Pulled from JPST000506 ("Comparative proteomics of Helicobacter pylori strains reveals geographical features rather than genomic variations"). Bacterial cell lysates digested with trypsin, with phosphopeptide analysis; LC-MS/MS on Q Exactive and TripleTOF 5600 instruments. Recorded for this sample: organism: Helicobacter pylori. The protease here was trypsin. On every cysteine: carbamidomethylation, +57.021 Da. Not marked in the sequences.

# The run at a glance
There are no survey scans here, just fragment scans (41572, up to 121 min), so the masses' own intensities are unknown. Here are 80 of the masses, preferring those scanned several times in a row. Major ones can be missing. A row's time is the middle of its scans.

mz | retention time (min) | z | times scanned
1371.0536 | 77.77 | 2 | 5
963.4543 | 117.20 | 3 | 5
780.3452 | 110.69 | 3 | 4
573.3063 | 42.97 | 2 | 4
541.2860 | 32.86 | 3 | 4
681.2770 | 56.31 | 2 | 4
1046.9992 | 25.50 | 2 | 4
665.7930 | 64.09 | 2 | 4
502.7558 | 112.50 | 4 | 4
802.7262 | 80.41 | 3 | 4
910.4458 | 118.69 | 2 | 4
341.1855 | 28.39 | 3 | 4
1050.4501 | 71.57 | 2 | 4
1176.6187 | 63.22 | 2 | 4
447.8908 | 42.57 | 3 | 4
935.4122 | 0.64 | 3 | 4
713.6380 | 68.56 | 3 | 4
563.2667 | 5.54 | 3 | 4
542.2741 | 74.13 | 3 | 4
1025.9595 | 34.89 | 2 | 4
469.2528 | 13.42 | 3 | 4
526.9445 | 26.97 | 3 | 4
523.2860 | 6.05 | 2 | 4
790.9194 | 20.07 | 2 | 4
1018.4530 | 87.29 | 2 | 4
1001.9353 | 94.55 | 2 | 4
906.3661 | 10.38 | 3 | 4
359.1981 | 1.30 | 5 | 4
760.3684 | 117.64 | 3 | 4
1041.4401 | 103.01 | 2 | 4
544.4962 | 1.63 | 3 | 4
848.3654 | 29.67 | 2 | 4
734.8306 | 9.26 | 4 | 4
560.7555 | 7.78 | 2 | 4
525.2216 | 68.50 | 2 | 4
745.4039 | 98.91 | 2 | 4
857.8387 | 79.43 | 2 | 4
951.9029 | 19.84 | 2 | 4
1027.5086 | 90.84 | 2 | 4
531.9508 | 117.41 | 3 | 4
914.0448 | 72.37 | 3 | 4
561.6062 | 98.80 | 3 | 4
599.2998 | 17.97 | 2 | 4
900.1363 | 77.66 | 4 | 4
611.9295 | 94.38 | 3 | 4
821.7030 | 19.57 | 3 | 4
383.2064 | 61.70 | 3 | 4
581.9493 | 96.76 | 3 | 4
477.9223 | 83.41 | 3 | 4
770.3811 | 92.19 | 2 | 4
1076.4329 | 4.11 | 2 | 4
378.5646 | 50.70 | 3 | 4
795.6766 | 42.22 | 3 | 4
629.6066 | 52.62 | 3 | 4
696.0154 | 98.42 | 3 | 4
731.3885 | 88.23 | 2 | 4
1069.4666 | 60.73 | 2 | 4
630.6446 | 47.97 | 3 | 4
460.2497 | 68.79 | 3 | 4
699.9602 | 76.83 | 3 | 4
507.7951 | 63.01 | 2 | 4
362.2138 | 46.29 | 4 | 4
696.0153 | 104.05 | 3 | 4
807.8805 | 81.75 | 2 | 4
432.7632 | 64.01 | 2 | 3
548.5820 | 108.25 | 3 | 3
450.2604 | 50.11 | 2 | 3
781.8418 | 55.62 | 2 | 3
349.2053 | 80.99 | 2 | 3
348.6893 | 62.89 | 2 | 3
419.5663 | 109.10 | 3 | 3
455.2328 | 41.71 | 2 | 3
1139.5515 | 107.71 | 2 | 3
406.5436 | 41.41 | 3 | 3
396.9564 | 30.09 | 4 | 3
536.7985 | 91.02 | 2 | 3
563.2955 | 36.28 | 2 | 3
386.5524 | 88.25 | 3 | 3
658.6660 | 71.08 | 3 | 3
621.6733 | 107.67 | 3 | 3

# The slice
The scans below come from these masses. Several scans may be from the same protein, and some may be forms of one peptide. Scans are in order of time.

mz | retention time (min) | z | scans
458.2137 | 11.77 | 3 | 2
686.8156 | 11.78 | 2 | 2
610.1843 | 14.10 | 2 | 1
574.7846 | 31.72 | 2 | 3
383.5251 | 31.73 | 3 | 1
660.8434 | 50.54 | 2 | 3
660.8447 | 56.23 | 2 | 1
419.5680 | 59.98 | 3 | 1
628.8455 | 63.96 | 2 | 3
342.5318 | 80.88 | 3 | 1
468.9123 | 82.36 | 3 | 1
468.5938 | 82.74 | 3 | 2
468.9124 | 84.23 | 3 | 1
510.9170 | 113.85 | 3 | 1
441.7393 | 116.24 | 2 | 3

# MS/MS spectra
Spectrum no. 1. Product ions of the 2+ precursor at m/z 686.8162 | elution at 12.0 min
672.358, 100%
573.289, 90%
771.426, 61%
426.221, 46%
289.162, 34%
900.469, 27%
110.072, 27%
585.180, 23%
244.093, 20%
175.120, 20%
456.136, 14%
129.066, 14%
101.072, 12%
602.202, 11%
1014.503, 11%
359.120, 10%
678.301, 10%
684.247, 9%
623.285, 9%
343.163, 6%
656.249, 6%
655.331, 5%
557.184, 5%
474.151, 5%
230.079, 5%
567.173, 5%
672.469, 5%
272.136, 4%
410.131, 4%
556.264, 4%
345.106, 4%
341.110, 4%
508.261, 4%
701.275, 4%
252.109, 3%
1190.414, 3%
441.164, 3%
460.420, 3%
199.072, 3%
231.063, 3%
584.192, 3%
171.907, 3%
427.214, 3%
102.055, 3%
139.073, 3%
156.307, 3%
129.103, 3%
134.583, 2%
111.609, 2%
Assignment: GADDNEVVFHNR, 0.99
Fragment ions: 175.120 = y1, 289.162 = y2, 426.221 = y3, 573.289 = y4, 672.358 = y5, 771.426 = y6, 900.469 = y7, 1014.503 = y8, 129.066 = b2, 244.093 = b3, 359.120 = b4, 602.202 = b6, 701.275 = b7, 272.136 = y2-NH3, 556.264 = y4-NH3, 655.331 = y5-NH3, 341.110 = b4-H2O, 456.136 = b5-NH3, 584.192 = b6-H2O, 585.180 = b6-NH3, 684.247 = b7-NH3, 101.072 = a2, 678.301 = p-NH3^2, 230.079 = internal DN, 231.063 = internal DD, 252.109 = internal HN, 343.163 = internal NEV, 345.106 = internal DDN, 474.151 = internal DDNE, 102.055 = imm E, 110.072 = imm H

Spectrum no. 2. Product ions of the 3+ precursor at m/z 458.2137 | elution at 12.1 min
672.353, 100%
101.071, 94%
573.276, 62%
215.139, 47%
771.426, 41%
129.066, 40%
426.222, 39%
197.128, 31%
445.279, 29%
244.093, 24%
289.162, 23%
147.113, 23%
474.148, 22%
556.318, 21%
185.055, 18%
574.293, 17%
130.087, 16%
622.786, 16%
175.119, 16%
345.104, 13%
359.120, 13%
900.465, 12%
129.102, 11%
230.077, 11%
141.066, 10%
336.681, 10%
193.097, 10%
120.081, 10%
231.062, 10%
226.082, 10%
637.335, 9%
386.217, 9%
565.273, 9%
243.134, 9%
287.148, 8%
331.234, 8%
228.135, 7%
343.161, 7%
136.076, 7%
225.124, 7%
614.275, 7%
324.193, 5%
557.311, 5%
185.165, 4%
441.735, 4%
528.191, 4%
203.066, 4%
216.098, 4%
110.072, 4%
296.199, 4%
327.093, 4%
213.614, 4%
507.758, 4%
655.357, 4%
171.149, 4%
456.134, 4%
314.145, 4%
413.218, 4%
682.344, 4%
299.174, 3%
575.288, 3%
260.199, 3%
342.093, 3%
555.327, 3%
The same neutral mass as scan 1, at another charge and at about the same time. Recurring here: that scan's b3, b4, y1, y2, y3, y5, y6 and y7.
Assignment: GADDNEVVFHNR, 0.99
Fragment ions: 175.119 = y1, 289.162 = y2, 426.222 = y3, 213.614 = y3^2, 287.148 = y4^2, 672.353 = y5, 336.681 = y5^2, 771.426 = y6, 386.217 = y6^2, 900.465 = y7, 507.758 = y8^2, 565.273 = y9^2, 622.786 = y10^2, 129.066 = b2, 244.093 = b3, 359.120 = b4, 441.735 = y7-H2O^2, 614.275 = y10-NH3^2, 226.082 = b3-H2O, 456.134 = b5-NH3, 101.071 = a2, 216.098 = a3, 203.066 = internal DD-CO, 230.077 = internal DN, 231.062 = internal DD, 343.161 = internal NEV, 345.104 = internal DDN, 474.148 = internal DDNE, 110.072 = imm H, 120.081 = imm F

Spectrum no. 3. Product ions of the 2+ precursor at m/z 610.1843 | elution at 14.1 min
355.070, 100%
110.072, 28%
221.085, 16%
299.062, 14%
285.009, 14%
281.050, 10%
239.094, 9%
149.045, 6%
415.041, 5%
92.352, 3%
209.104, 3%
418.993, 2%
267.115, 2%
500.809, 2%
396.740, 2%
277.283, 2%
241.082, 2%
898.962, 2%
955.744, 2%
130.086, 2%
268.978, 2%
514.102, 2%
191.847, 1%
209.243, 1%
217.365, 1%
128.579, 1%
Assignment: none found

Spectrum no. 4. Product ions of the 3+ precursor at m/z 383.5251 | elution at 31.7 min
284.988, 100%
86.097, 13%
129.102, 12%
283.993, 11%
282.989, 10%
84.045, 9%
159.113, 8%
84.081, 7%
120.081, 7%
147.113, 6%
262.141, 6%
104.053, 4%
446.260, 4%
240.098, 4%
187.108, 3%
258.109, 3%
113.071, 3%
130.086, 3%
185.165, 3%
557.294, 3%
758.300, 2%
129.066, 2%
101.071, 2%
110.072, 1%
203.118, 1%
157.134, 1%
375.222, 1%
Assignment: SVEQMQALDK, 0.99
Fragment ions: 147.113 = y1, 262.141 = y2, 375.222 = y3, 446.260 = y4, 187.108 = b2, 129.102 = y1-H2O, 130.086 = y1-NH3, 557.294 = y5-NH3, 159.113 = a2, 84.045 = imm E-H2O, 84.081 = imm K-NH3, 86.097 = imm L/I, 101.071 = imm Q, 104.053 = imm M

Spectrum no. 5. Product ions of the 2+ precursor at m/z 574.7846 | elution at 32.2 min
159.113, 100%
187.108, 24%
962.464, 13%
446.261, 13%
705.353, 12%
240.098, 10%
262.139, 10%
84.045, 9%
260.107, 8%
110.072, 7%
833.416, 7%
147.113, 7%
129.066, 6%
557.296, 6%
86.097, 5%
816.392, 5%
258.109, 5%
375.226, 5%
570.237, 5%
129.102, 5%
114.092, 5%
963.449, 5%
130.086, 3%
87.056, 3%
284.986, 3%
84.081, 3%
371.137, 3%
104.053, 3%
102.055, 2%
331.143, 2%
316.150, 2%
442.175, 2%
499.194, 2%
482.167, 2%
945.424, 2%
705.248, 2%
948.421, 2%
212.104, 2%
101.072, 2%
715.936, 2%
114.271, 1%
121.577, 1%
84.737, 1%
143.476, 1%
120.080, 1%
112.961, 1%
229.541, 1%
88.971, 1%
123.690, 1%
The same neutral mass as scan 4, in a different charge state and at about the same time. Recurring here: scan 4's b2, y1, y2, y3 and y4.
Assignment: SVEQMQALDK, 0.99
Fragment ions: 147.113 = y1, 262.139 = y2, 375.226 = y3, 446.261 = y4, 705.353 = y6, 833.416 = y7, 962.464 = y8, 187.108 = b2, 316.150 = b3, 129.102 = y1-H2O, 130.086 = y1-NH3, 557.296 = y5-NH3, 816.392 = y7-NH3, 945.424 = y8-NH3, 159.113 = a2, 240.098 = internal EQ-H2O, 258.109 = internal EQ, 260.107 = internal QM, 331.143 = internal MQA, 84.045 = imm E-H2O, 84.081 = imm K-NH3, 86.097 = imm L/I, 101.072 = imm Q, 102.055 = imm E, 104.053 = imm M

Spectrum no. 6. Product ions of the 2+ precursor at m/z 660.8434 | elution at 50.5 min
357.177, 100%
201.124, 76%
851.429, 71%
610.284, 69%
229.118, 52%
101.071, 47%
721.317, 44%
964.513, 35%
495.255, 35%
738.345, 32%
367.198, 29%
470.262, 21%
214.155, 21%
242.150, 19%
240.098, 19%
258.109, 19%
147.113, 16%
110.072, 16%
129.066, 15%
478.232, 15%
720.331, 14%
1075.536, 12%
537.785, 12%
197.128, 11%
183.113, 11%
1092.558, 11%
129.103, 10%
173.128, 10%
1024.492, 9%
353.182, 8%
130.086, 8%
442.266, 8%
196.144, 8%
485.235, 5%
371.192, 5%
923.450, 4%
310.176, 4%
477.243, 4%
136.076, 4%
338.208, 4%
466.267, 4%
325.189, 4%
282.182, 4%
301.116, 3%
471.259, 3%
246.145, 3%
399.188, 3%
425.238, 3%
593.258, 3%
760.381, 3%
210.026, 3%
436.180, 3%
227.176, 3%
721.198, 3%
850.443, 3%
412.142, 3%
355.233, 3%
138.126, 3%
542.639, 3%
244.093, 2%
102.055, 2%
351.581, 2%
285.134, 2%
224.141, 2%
Assignment: VEEILQNQGYK, 0.99
Fragment ions: 147.113 = y1, 310.176 = y2, 367.198 = y3, 495.255 = y4, 850.443 = y7, 1092.558 = y9, 229.118 = b2, 129.103 = y1-H2O, 130.086 = y1-NH3, 477.243 = y4-H2O, 478.232 = y4-NH3, 720.331 = y6-NH3, 1075.536 = y9-NH3, 537.785 = y9-H2O^2, 201.124 = a2, 355.233 = internal ILQ, 101.071 = imm Q, 102.055 = imm E, 136.076 = imm Y

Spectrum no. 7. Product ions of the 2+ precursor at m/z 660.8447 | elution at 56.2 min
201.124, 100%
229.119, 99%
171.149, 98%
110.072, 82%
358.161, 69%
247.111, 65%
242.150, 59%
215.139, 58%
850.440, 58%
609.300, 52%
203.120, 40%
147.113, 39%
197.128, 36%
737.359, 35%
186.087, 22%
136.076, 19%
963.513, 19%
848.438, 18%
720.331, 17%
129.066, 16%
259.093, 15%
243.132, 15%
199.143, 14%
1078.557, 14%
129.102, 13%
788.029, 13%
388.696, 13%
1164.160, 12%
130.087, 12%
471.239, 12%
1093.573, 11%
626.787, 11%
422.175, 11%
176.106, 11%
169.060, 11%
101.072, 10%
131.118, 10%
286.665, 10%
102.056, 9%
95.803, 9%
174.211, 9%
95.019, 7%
Same precursor as scan 6, but 6 min later. The peaks in common include scan 6's b2, y1 and y7.
Assignment: VEEILQNQGYK, 0.99
Fragment ions: 147.113 = y1, 609.300 = y5, 737.359 = y6, 850.440 = y7, 229.119 = b2, 358.161 = b3, 129.102 = y1-H2O, 130.087 = y1-NH3, 720.331 = y6-NH3, 201.124 = a2, 186.087 = internal QG, 215.139 = internal EI-CO, 242.150 = internal LQ, 243.132 = internal EI, 259.093 = internal EE, 101.072 = imm Q, 102.056 = imm E, 136.076 = imm Y

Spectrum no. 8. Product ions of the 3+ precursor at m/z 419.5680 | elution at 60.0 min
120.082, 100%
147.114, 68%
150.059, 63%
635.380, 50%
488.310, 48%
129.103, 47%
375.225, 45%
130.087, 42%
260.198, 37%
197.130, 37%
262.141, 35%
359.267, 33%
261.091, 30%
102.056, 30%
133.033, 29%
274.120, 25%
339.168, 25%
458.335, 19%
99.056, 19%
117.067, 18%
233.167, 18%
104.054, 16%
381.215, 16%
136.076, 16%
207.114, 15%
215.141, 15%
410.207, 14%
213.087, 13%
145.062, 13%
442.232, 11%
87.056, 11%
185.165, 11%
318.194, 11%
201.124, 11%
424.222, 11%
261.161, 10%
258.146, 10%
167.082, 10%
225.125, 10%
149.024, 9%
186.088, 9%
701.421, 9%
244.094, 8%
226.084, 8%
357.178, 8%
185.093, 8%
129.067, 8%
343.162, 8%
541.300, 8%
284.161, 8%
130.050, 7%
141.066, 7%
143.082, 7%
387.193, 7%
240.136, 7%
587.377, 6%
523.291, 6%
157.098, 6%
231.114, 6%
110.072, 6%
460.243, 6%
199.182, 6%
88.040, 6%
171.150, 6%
Assignment: ELNAQNEVVLK, 0.99
Fragment ions: 147.114 = y1, 260.198 = y2, 359.267 = y3, 458.335 = y4, 587.377 = y5, 701.421 = y6, 357.178 = b3, 129.103 = y1-H2O, 130.087 = y1-NH3, 225.125 = b2-H2O, 339.168 = b3-H2O, 410.207 = b4-H2O, 102.056 = a1, 215.141 = a2, 343.162 = internal NEV, 442.232 = internal NEVV, 87.056 = imm N

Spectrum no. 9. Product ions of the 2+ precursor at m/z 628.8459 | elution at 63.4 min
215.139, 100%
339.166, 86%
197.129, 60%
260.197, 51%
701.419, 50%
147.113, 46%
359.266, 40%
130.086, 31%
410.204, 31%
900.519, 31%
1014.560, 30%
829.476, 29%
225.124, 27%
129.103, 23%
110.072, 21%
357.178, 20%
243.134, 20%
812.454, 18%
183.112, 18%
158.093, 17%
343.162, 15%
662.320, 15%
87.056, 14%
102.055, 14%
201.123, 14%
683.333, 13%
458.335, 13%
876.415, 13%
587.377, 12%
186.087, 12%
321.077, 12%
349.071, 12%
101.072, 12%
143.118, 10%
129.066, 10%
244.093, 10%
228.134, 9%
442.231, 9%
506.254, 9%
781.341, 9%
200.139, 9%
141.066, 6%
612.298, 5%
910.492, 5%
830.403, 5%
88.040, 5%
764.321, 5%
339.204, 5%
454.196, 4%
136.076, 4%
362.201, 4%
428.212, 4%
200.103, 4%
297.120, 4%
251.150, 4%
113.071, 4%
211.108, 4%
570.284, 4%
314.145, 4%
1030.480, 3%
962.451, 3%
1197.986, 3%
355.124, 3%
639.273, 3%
The same neutral mass as scan 8, in a different charge state, but 3 min later. Recurring here: that scan's b3, y1, y2, y3, y4, y5 and y6.
Assignment: ELNAQNEVVLK, 0.99
Fragment ions: 147.113 = y1, 260.197 = y2, 359.266 = y3, 458.335 = y4, 587.377 = y5, 701.419 = y6, 829.476 = y7, 900.519 = y8, 1014.560 = y9, 243.134 = b2, 357.178 = b3, 428.212 = b4, 129.103 = y1-H2O, 130.086 = y1-NH3, 812.454 = y7-NH3, 225.124 = b2-H2O, 339.166 = b3-H2O, 410.204 = b4-H2O, 781.341 = b7-H2O, 102.055 = a1, 215.139 = a2, 158.093 = internal NA-CO, 186.087 = internal NA, 200.103 = internal AQ, 200.139 = internal LN-CO, 228.134 = internal LN, 244.093 = internal NE, 314.145 = internal NAQ, 343.162 = internal NEV, 442.231 = internal NEVV, 87.056 = imm N, 101.072 = imm Q

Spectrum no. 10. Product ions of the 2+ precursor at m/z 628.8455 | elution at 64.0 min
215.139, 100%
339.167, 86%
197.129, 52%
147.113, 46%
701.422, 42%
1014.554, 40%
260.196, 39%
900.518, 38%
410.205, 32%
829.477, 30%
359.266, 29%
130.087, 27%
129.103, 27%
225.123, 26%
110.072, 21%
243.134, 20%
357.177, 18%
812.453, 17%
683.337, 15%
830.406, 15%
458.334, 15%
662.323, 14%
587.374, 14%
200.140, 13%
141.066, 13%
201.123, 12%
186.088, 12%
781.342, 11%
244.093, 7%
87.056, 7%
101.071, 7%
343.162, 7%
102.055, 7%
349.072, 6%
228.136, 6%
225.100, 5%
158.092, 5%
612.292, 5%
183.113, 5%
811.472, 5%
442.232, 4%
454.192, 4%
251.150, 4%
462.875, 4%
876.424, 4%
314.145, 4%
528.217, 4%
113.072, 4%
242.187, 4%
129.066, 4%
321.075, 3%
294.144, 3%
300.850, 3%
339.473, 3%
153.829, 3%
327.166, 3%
Same precursor as scan 9. Recurring here: scan 9's y2, y3, y4, y5, y6, y7, y8 and y9.
Assignment: ELNAQNEVVLK, 0.99
Fragment ions: 147.113 = y1, 260.196 = y2, 359.266 = y3, 458.334 = y4, 587.374 = y5, 701.422 = y6, 829.477 = y7, 900.518 = y8, 1014.554 = y9, 243.134 = b2, 357.177 = b3, 129.103 = y1-H2O, 130.087 = y1-NH3, 242.187 = y2-H2O, 811.472 = y7-H2O, 812.453 = y7-NH3, 225.123 = b2-H2O, 339.167 = b3-H2O, 410.205 = b4-H2O, 781.342 = b7-H2O, 102.055 = a1, 215.139 = a2, 158.092 = internal NA-CO, 186.088 = internal NA, 200.140 = internal LN-CO, 228.136 = internal LN, 244.093 = internal NE, 314.145 = internal NAQ, 343.162 = internal NEV, 442.232 = internal NEVV, 87.056 = imm N, 101.071 = imm Q

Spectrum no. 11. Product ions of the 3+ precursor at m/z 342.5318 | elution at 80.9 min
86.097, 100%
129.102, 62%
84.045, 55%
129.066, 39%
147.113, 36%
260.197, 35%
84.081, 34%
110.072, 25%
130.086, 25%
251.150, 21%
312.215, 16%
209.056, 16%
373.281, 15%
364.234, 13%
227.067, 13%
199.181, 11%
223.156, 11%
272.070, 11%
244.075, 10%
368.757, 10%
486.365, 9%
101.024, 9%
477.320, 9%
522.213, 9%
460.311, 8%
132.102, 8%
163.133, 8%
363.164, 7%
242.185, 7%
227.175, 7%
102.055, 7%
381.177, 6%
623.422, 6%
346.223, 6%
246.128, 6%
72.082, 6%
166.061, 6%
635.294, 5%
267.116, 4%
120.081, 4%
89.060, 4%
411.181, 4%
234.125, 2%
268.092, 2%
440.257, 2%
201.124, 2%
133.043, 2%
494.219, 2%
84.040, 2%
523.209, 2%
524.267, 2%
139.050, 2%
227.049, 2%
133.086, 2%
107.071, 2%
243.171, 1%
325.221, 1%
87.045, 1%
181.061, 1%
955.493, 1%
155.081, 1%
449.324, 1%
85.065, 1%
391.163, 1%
Assignment: ECLHILIK, 0.99
Fragment ions: 147.113 = y1, 260.197 = y2, 373.281 = y3, 486.365 = y4, 623.422 = y5, 312.215 = y5^2, 368.757 = y6^2, 129.102 = y1-H2O, 130.086 = y1-NH3, 242.185 = y2-H2O, 243.171 = y2-NH3, 440.257 = y7-NH3^2, 272.070 = b2-H2O, 522.213 = b4-H2O, 635.294 = b5-H2O, 102.055 = a1, 199.181 = internal IL-CO, 223.156 = internal LH-CO, 227.175 = internal IL, 251.150 = internal LH, 364.234 = internal LHI, 411.181 = internal CLH, 477.320 = internal LHIL, 524.267 = internal CLHI, 84.045 = imm E-H2O, 84.081 = imm K-NH3, 86.097 = imm L/I, 110.072 = imm H, 133.043 = imm C(cam)

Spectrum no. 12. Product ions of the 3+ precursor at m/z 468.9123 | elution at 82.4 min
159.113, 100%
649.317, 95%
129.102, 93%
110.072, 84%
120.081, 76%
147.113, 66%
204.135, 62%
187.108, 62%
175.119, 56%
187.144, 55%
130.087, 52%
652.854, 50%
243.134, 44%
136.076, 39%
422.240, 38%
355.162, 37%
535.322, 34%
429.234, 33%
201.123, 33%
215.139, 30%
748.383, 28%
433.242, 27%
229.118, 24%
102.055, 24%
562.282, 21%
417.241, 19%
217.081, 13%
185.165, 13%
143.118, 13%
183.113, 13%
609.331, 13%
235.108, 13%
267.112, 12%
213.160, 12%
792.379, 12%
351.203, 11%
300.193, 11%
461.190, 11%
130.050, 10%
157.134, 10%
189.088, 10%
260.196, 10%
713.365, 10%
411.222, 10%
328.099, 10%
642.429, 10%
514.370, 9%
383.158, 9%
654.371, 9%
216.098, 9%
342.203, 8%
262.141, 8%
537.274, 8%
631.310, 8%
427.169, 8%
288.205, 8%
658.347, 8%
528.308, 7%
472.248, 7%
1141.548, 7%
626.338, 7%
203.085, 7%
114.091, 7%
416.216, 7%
Assignment: SVIEVEVSENTAK, 0.99
Fragment ions: 147.113 = y1, 433.242 = y4, 562.282 = y5, 649.317 = y6, 748.383 = y7, 187.108 = b2, 300.193 = b3, 429.234 = b4, 528.308 = b5, 129.102 = y1-H2O, 130.087 = y1-NH3, 201.123 = y2-NH3, 416.216 = y4-NH3, 631.310 = y6-H2O, 411.222 = b4-H2O, 159.113 = a2, 342.203 = internal VIE, 102.055 = imm E

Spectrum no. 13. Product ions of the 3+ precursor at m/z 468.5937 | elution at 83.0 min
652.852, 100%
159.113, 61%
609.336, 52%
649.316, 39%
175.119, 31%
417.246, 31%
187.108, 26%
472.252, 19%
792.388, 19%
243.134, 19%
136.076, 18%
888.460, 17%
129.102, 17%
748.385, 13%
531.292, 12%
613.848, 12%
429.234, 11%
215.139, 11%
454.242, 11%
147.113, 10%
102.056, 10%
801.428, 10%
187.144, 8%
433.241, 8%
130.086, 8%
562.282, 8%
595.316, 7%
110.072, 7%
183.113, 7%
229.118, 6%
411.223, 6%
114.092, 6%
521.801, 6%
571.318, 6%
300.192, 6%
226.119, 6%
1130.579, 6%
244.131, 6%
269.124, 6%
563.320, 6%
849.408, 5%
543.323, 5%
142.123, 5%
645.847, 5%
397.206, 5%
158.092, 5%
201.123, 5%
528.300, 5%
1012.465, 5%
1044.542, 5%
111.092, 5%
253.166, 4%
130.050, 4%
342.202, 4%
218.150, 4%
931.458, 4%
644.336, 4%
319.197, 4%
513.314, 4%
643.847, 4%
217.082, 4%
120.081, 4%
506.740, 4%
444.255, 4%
Assignment: SVIEVKVSENTAK, 0.90
Fragment ions: 147.113 = y1, 218.150 = y2, 319.197 = y3, 433.241 = y4, 562.282 = y5, 649.316 = y6, 748.385 = y7, 609.336 = y11^2, 187.108 = b2, 300.192 = b3, 429.234 = b4, 528.300 = b5, 129.102 = y1-H2O, 130.086 = y1-NH3, 201.123 = y2-NH3, 411.223 = b4-H2O, 159.113 = a2, 342.202 = internal VIE, 102.056 = imm E

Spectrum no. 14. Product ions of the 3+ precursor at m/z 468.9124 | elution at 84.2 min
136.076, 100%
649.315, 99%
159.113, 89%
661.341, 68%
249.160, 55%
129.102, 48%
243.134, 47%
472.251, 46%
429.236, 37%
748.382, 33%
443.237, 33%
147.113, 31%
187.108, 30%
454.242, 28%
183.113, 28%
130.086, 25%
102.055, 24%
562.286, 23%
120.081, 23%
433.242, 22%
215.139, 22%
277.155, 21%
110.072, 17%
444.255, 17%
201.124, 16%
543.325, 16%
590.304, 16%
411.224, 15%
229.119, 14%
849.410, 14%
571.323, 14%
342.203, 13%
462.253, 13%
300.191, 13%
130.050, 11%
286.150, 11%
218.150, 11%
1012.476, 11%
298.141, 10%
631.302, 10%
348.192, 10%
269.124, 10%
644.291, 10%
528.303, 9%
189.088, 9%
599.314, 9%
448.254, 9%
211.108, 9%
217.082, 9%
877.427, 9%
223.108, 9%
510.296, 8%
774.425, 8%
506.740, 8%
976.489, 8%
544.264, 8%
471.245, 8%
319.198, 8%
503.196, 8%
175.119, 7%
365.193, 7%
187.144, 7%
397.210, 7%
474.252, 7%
Same precursor as scan 12, but 2 min later. The peaks in common include scan 12's b3, b4, b5, y1, y4, y5, y6 and y7.
Assignment: SVIEVEVSENTAK, 0.99
Fragment ions: 147.113 = y1, 218.150 = y2, 319.198 = y3, 433.242 = y4, 562.286 = y5, 649.315 = y6, 748.382 = y7, 877.427 = y8, 976.489 = y9, 187.108 = b2, 300.191 = b3, 429.236 = b4, 528.303 = b5, 129.102 = y1-H2O, 130.086 = y1-NH3, 201.124 = y2-NH3, 631.302 = y6-H2O, 411.224 = b4-H2O, 510.296 = b5-H2O, 159.113 = a2, 342.203 = internal VIE, 471.245 = internal IEVE, 102.055 = imm E
Looks chimeric with: ERVSVPSKDDTIYSYHDSIK [z=5] - 286.150 = b2, 462.253 = y4, 472.251 = b4, 571.323 = b5, 599.314 = y5, 849.410 = y7, 1012.476 = y8

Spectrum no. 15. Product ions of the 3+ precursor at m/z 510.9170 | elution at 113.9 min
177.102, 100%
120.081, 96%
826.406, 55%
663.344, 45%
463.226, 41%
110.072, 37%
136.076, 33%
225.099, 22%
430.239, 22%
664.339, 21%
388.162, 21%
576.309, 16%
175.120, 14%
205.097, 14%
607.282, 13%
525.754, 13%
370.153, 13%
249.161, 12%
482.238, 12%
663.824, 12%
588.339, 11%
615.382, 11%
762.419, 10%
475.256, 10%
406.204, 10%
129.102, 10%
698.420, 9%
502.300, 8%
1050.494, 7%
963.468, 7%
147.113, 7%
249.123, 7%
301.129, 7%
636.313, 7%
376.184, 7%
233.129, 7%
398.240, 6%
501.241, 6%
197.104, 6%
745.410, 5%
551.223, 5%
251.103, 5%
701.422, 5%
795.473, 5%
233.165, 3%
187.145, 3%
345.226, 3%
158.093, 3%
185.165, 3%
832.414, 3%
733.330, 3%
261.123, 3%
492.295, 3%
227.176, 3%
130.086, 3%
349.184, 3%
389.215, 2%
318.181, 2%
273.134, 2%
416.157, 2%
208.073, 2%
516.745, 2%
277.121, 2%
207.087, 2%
Assignment: GFIYSHYSLGGSSR, 0.99
Fragment ions: 175.120 = y1, 349.184 = y3, 406.204 = y4, 463.226 = y5, 576.309 = y6, 663.344 = y7, 826.406 = y8, 963.468 = y9, 482.238 = y9^2, 1050.494 = y10, 525.754 = y10^2, 607.282 = y11^2, 663.824 = y12^2, 205.097 = b2, 318.181 = b3, 158.093 = y1-NH3, 516.745 = y10-H2O^2, 177.102 = a2, 197.104 = internal SH-CO, 207.087 = internal SH-H2O, 225.099 = internal SH, 251.103 = internal YS, 273.134 = internal HY-CO, 301.129 = internal HY, 370.153 = internal YSH-H2O, 388.162 = internal YSH, 551.223 = internal YSHY, 110.072 = imm H, 120.081 = imm F, 136.076 = imm Y
Looks chimeric with: YPM(ox)LLVDR [z=2] - 261.123 = b2, 389.215 = y3, 502.300 = y4, 615.382 = y5, 762.419 = y6

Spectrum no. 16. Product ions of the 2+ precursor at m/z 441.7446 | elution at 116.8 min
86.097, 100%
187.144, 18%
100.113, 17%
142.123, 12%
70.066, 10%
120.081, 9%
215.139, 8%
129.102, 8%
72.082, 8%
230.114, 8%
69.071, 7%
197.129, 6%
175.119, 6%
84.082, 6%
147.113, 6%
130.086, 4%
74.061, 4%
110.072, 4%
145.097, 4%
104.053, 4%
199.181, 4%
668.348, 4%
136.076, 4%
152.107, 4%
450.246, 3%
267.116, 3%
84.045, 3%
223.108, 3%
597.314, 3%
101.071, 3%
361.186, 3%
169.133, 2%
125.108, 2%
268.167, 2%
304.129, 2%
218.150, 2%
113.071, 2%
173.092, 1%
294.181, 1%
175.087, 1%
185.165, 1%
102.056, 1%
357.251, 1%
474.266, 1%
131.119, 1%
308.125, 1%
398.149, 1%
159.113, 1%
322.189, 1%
Assignment: ITAFQFR, 0.98
Fragment ions: 175.119 = y1, 322.189 = y2, 450.246 = y3, 597.314 = y4, 668.348 = y5, 215.139 = b2, 197.129 = b2-H2O, 268.167 = b3-H2O, 187.144 = a2, 145.097 = internal TA-CO, 173.092 = internal TA, 74.061 = imm T, 84.045 = imm Q-NH3, 86.097 = imm L/I, 101.071 = imm Q, 120.081 = imm F

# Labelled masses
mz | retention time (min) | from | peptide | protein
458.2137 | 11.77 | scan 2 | GADDNEVVFHNR | adk
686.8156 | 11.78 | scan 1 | GADDNEVVFHNR | adk
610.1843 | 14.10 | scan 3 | not assigned | -
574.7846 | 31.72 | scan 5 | SVEQMQALDK | adk
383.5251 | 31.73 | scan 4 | SVEQMQALDK | adk
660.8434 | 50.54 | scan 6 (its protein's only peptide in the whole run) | VEEILQNQGYK | hpaA (rests on one peptide)
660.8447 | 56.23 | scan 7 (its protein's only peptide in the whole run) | VEEILQNQGYK | hpaA (rests on one peptide)
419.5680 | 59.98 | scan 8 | ELNAQNEVVLK | adk
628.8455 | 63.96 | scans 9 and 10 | ELNAQNEVVLK | adk
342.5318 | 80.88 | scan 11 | ECLHILIK | hpyIM
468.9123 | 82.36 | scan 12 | SVIEVEVSENTAK | a variant or close relative of adk
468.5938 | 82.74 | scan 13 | SVIEVKVSENTAK | adk
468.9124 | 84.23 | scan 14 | SVIEVEVSENTAK | a variant or close relative of adk
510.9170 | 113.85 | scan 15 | GFIYSHYSLGGSSR | hpyIM
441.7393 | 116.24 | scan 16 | ITAFQFR | thiE

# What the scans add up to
- Scans 1, 2, 4, 5, 8, 9, 10, 12, 13 and 14: 5 peptides of Adenylate kinase (adk, A0AAW9KCG8) or of its close relatives.
- Scans 11 and 15: 2 peptides of site-specific DNA-methyltransferase (adenine-specific) (hpyIM, Q9APS1). These scans cover residues 117-130 and 346-353 of its 353 residues.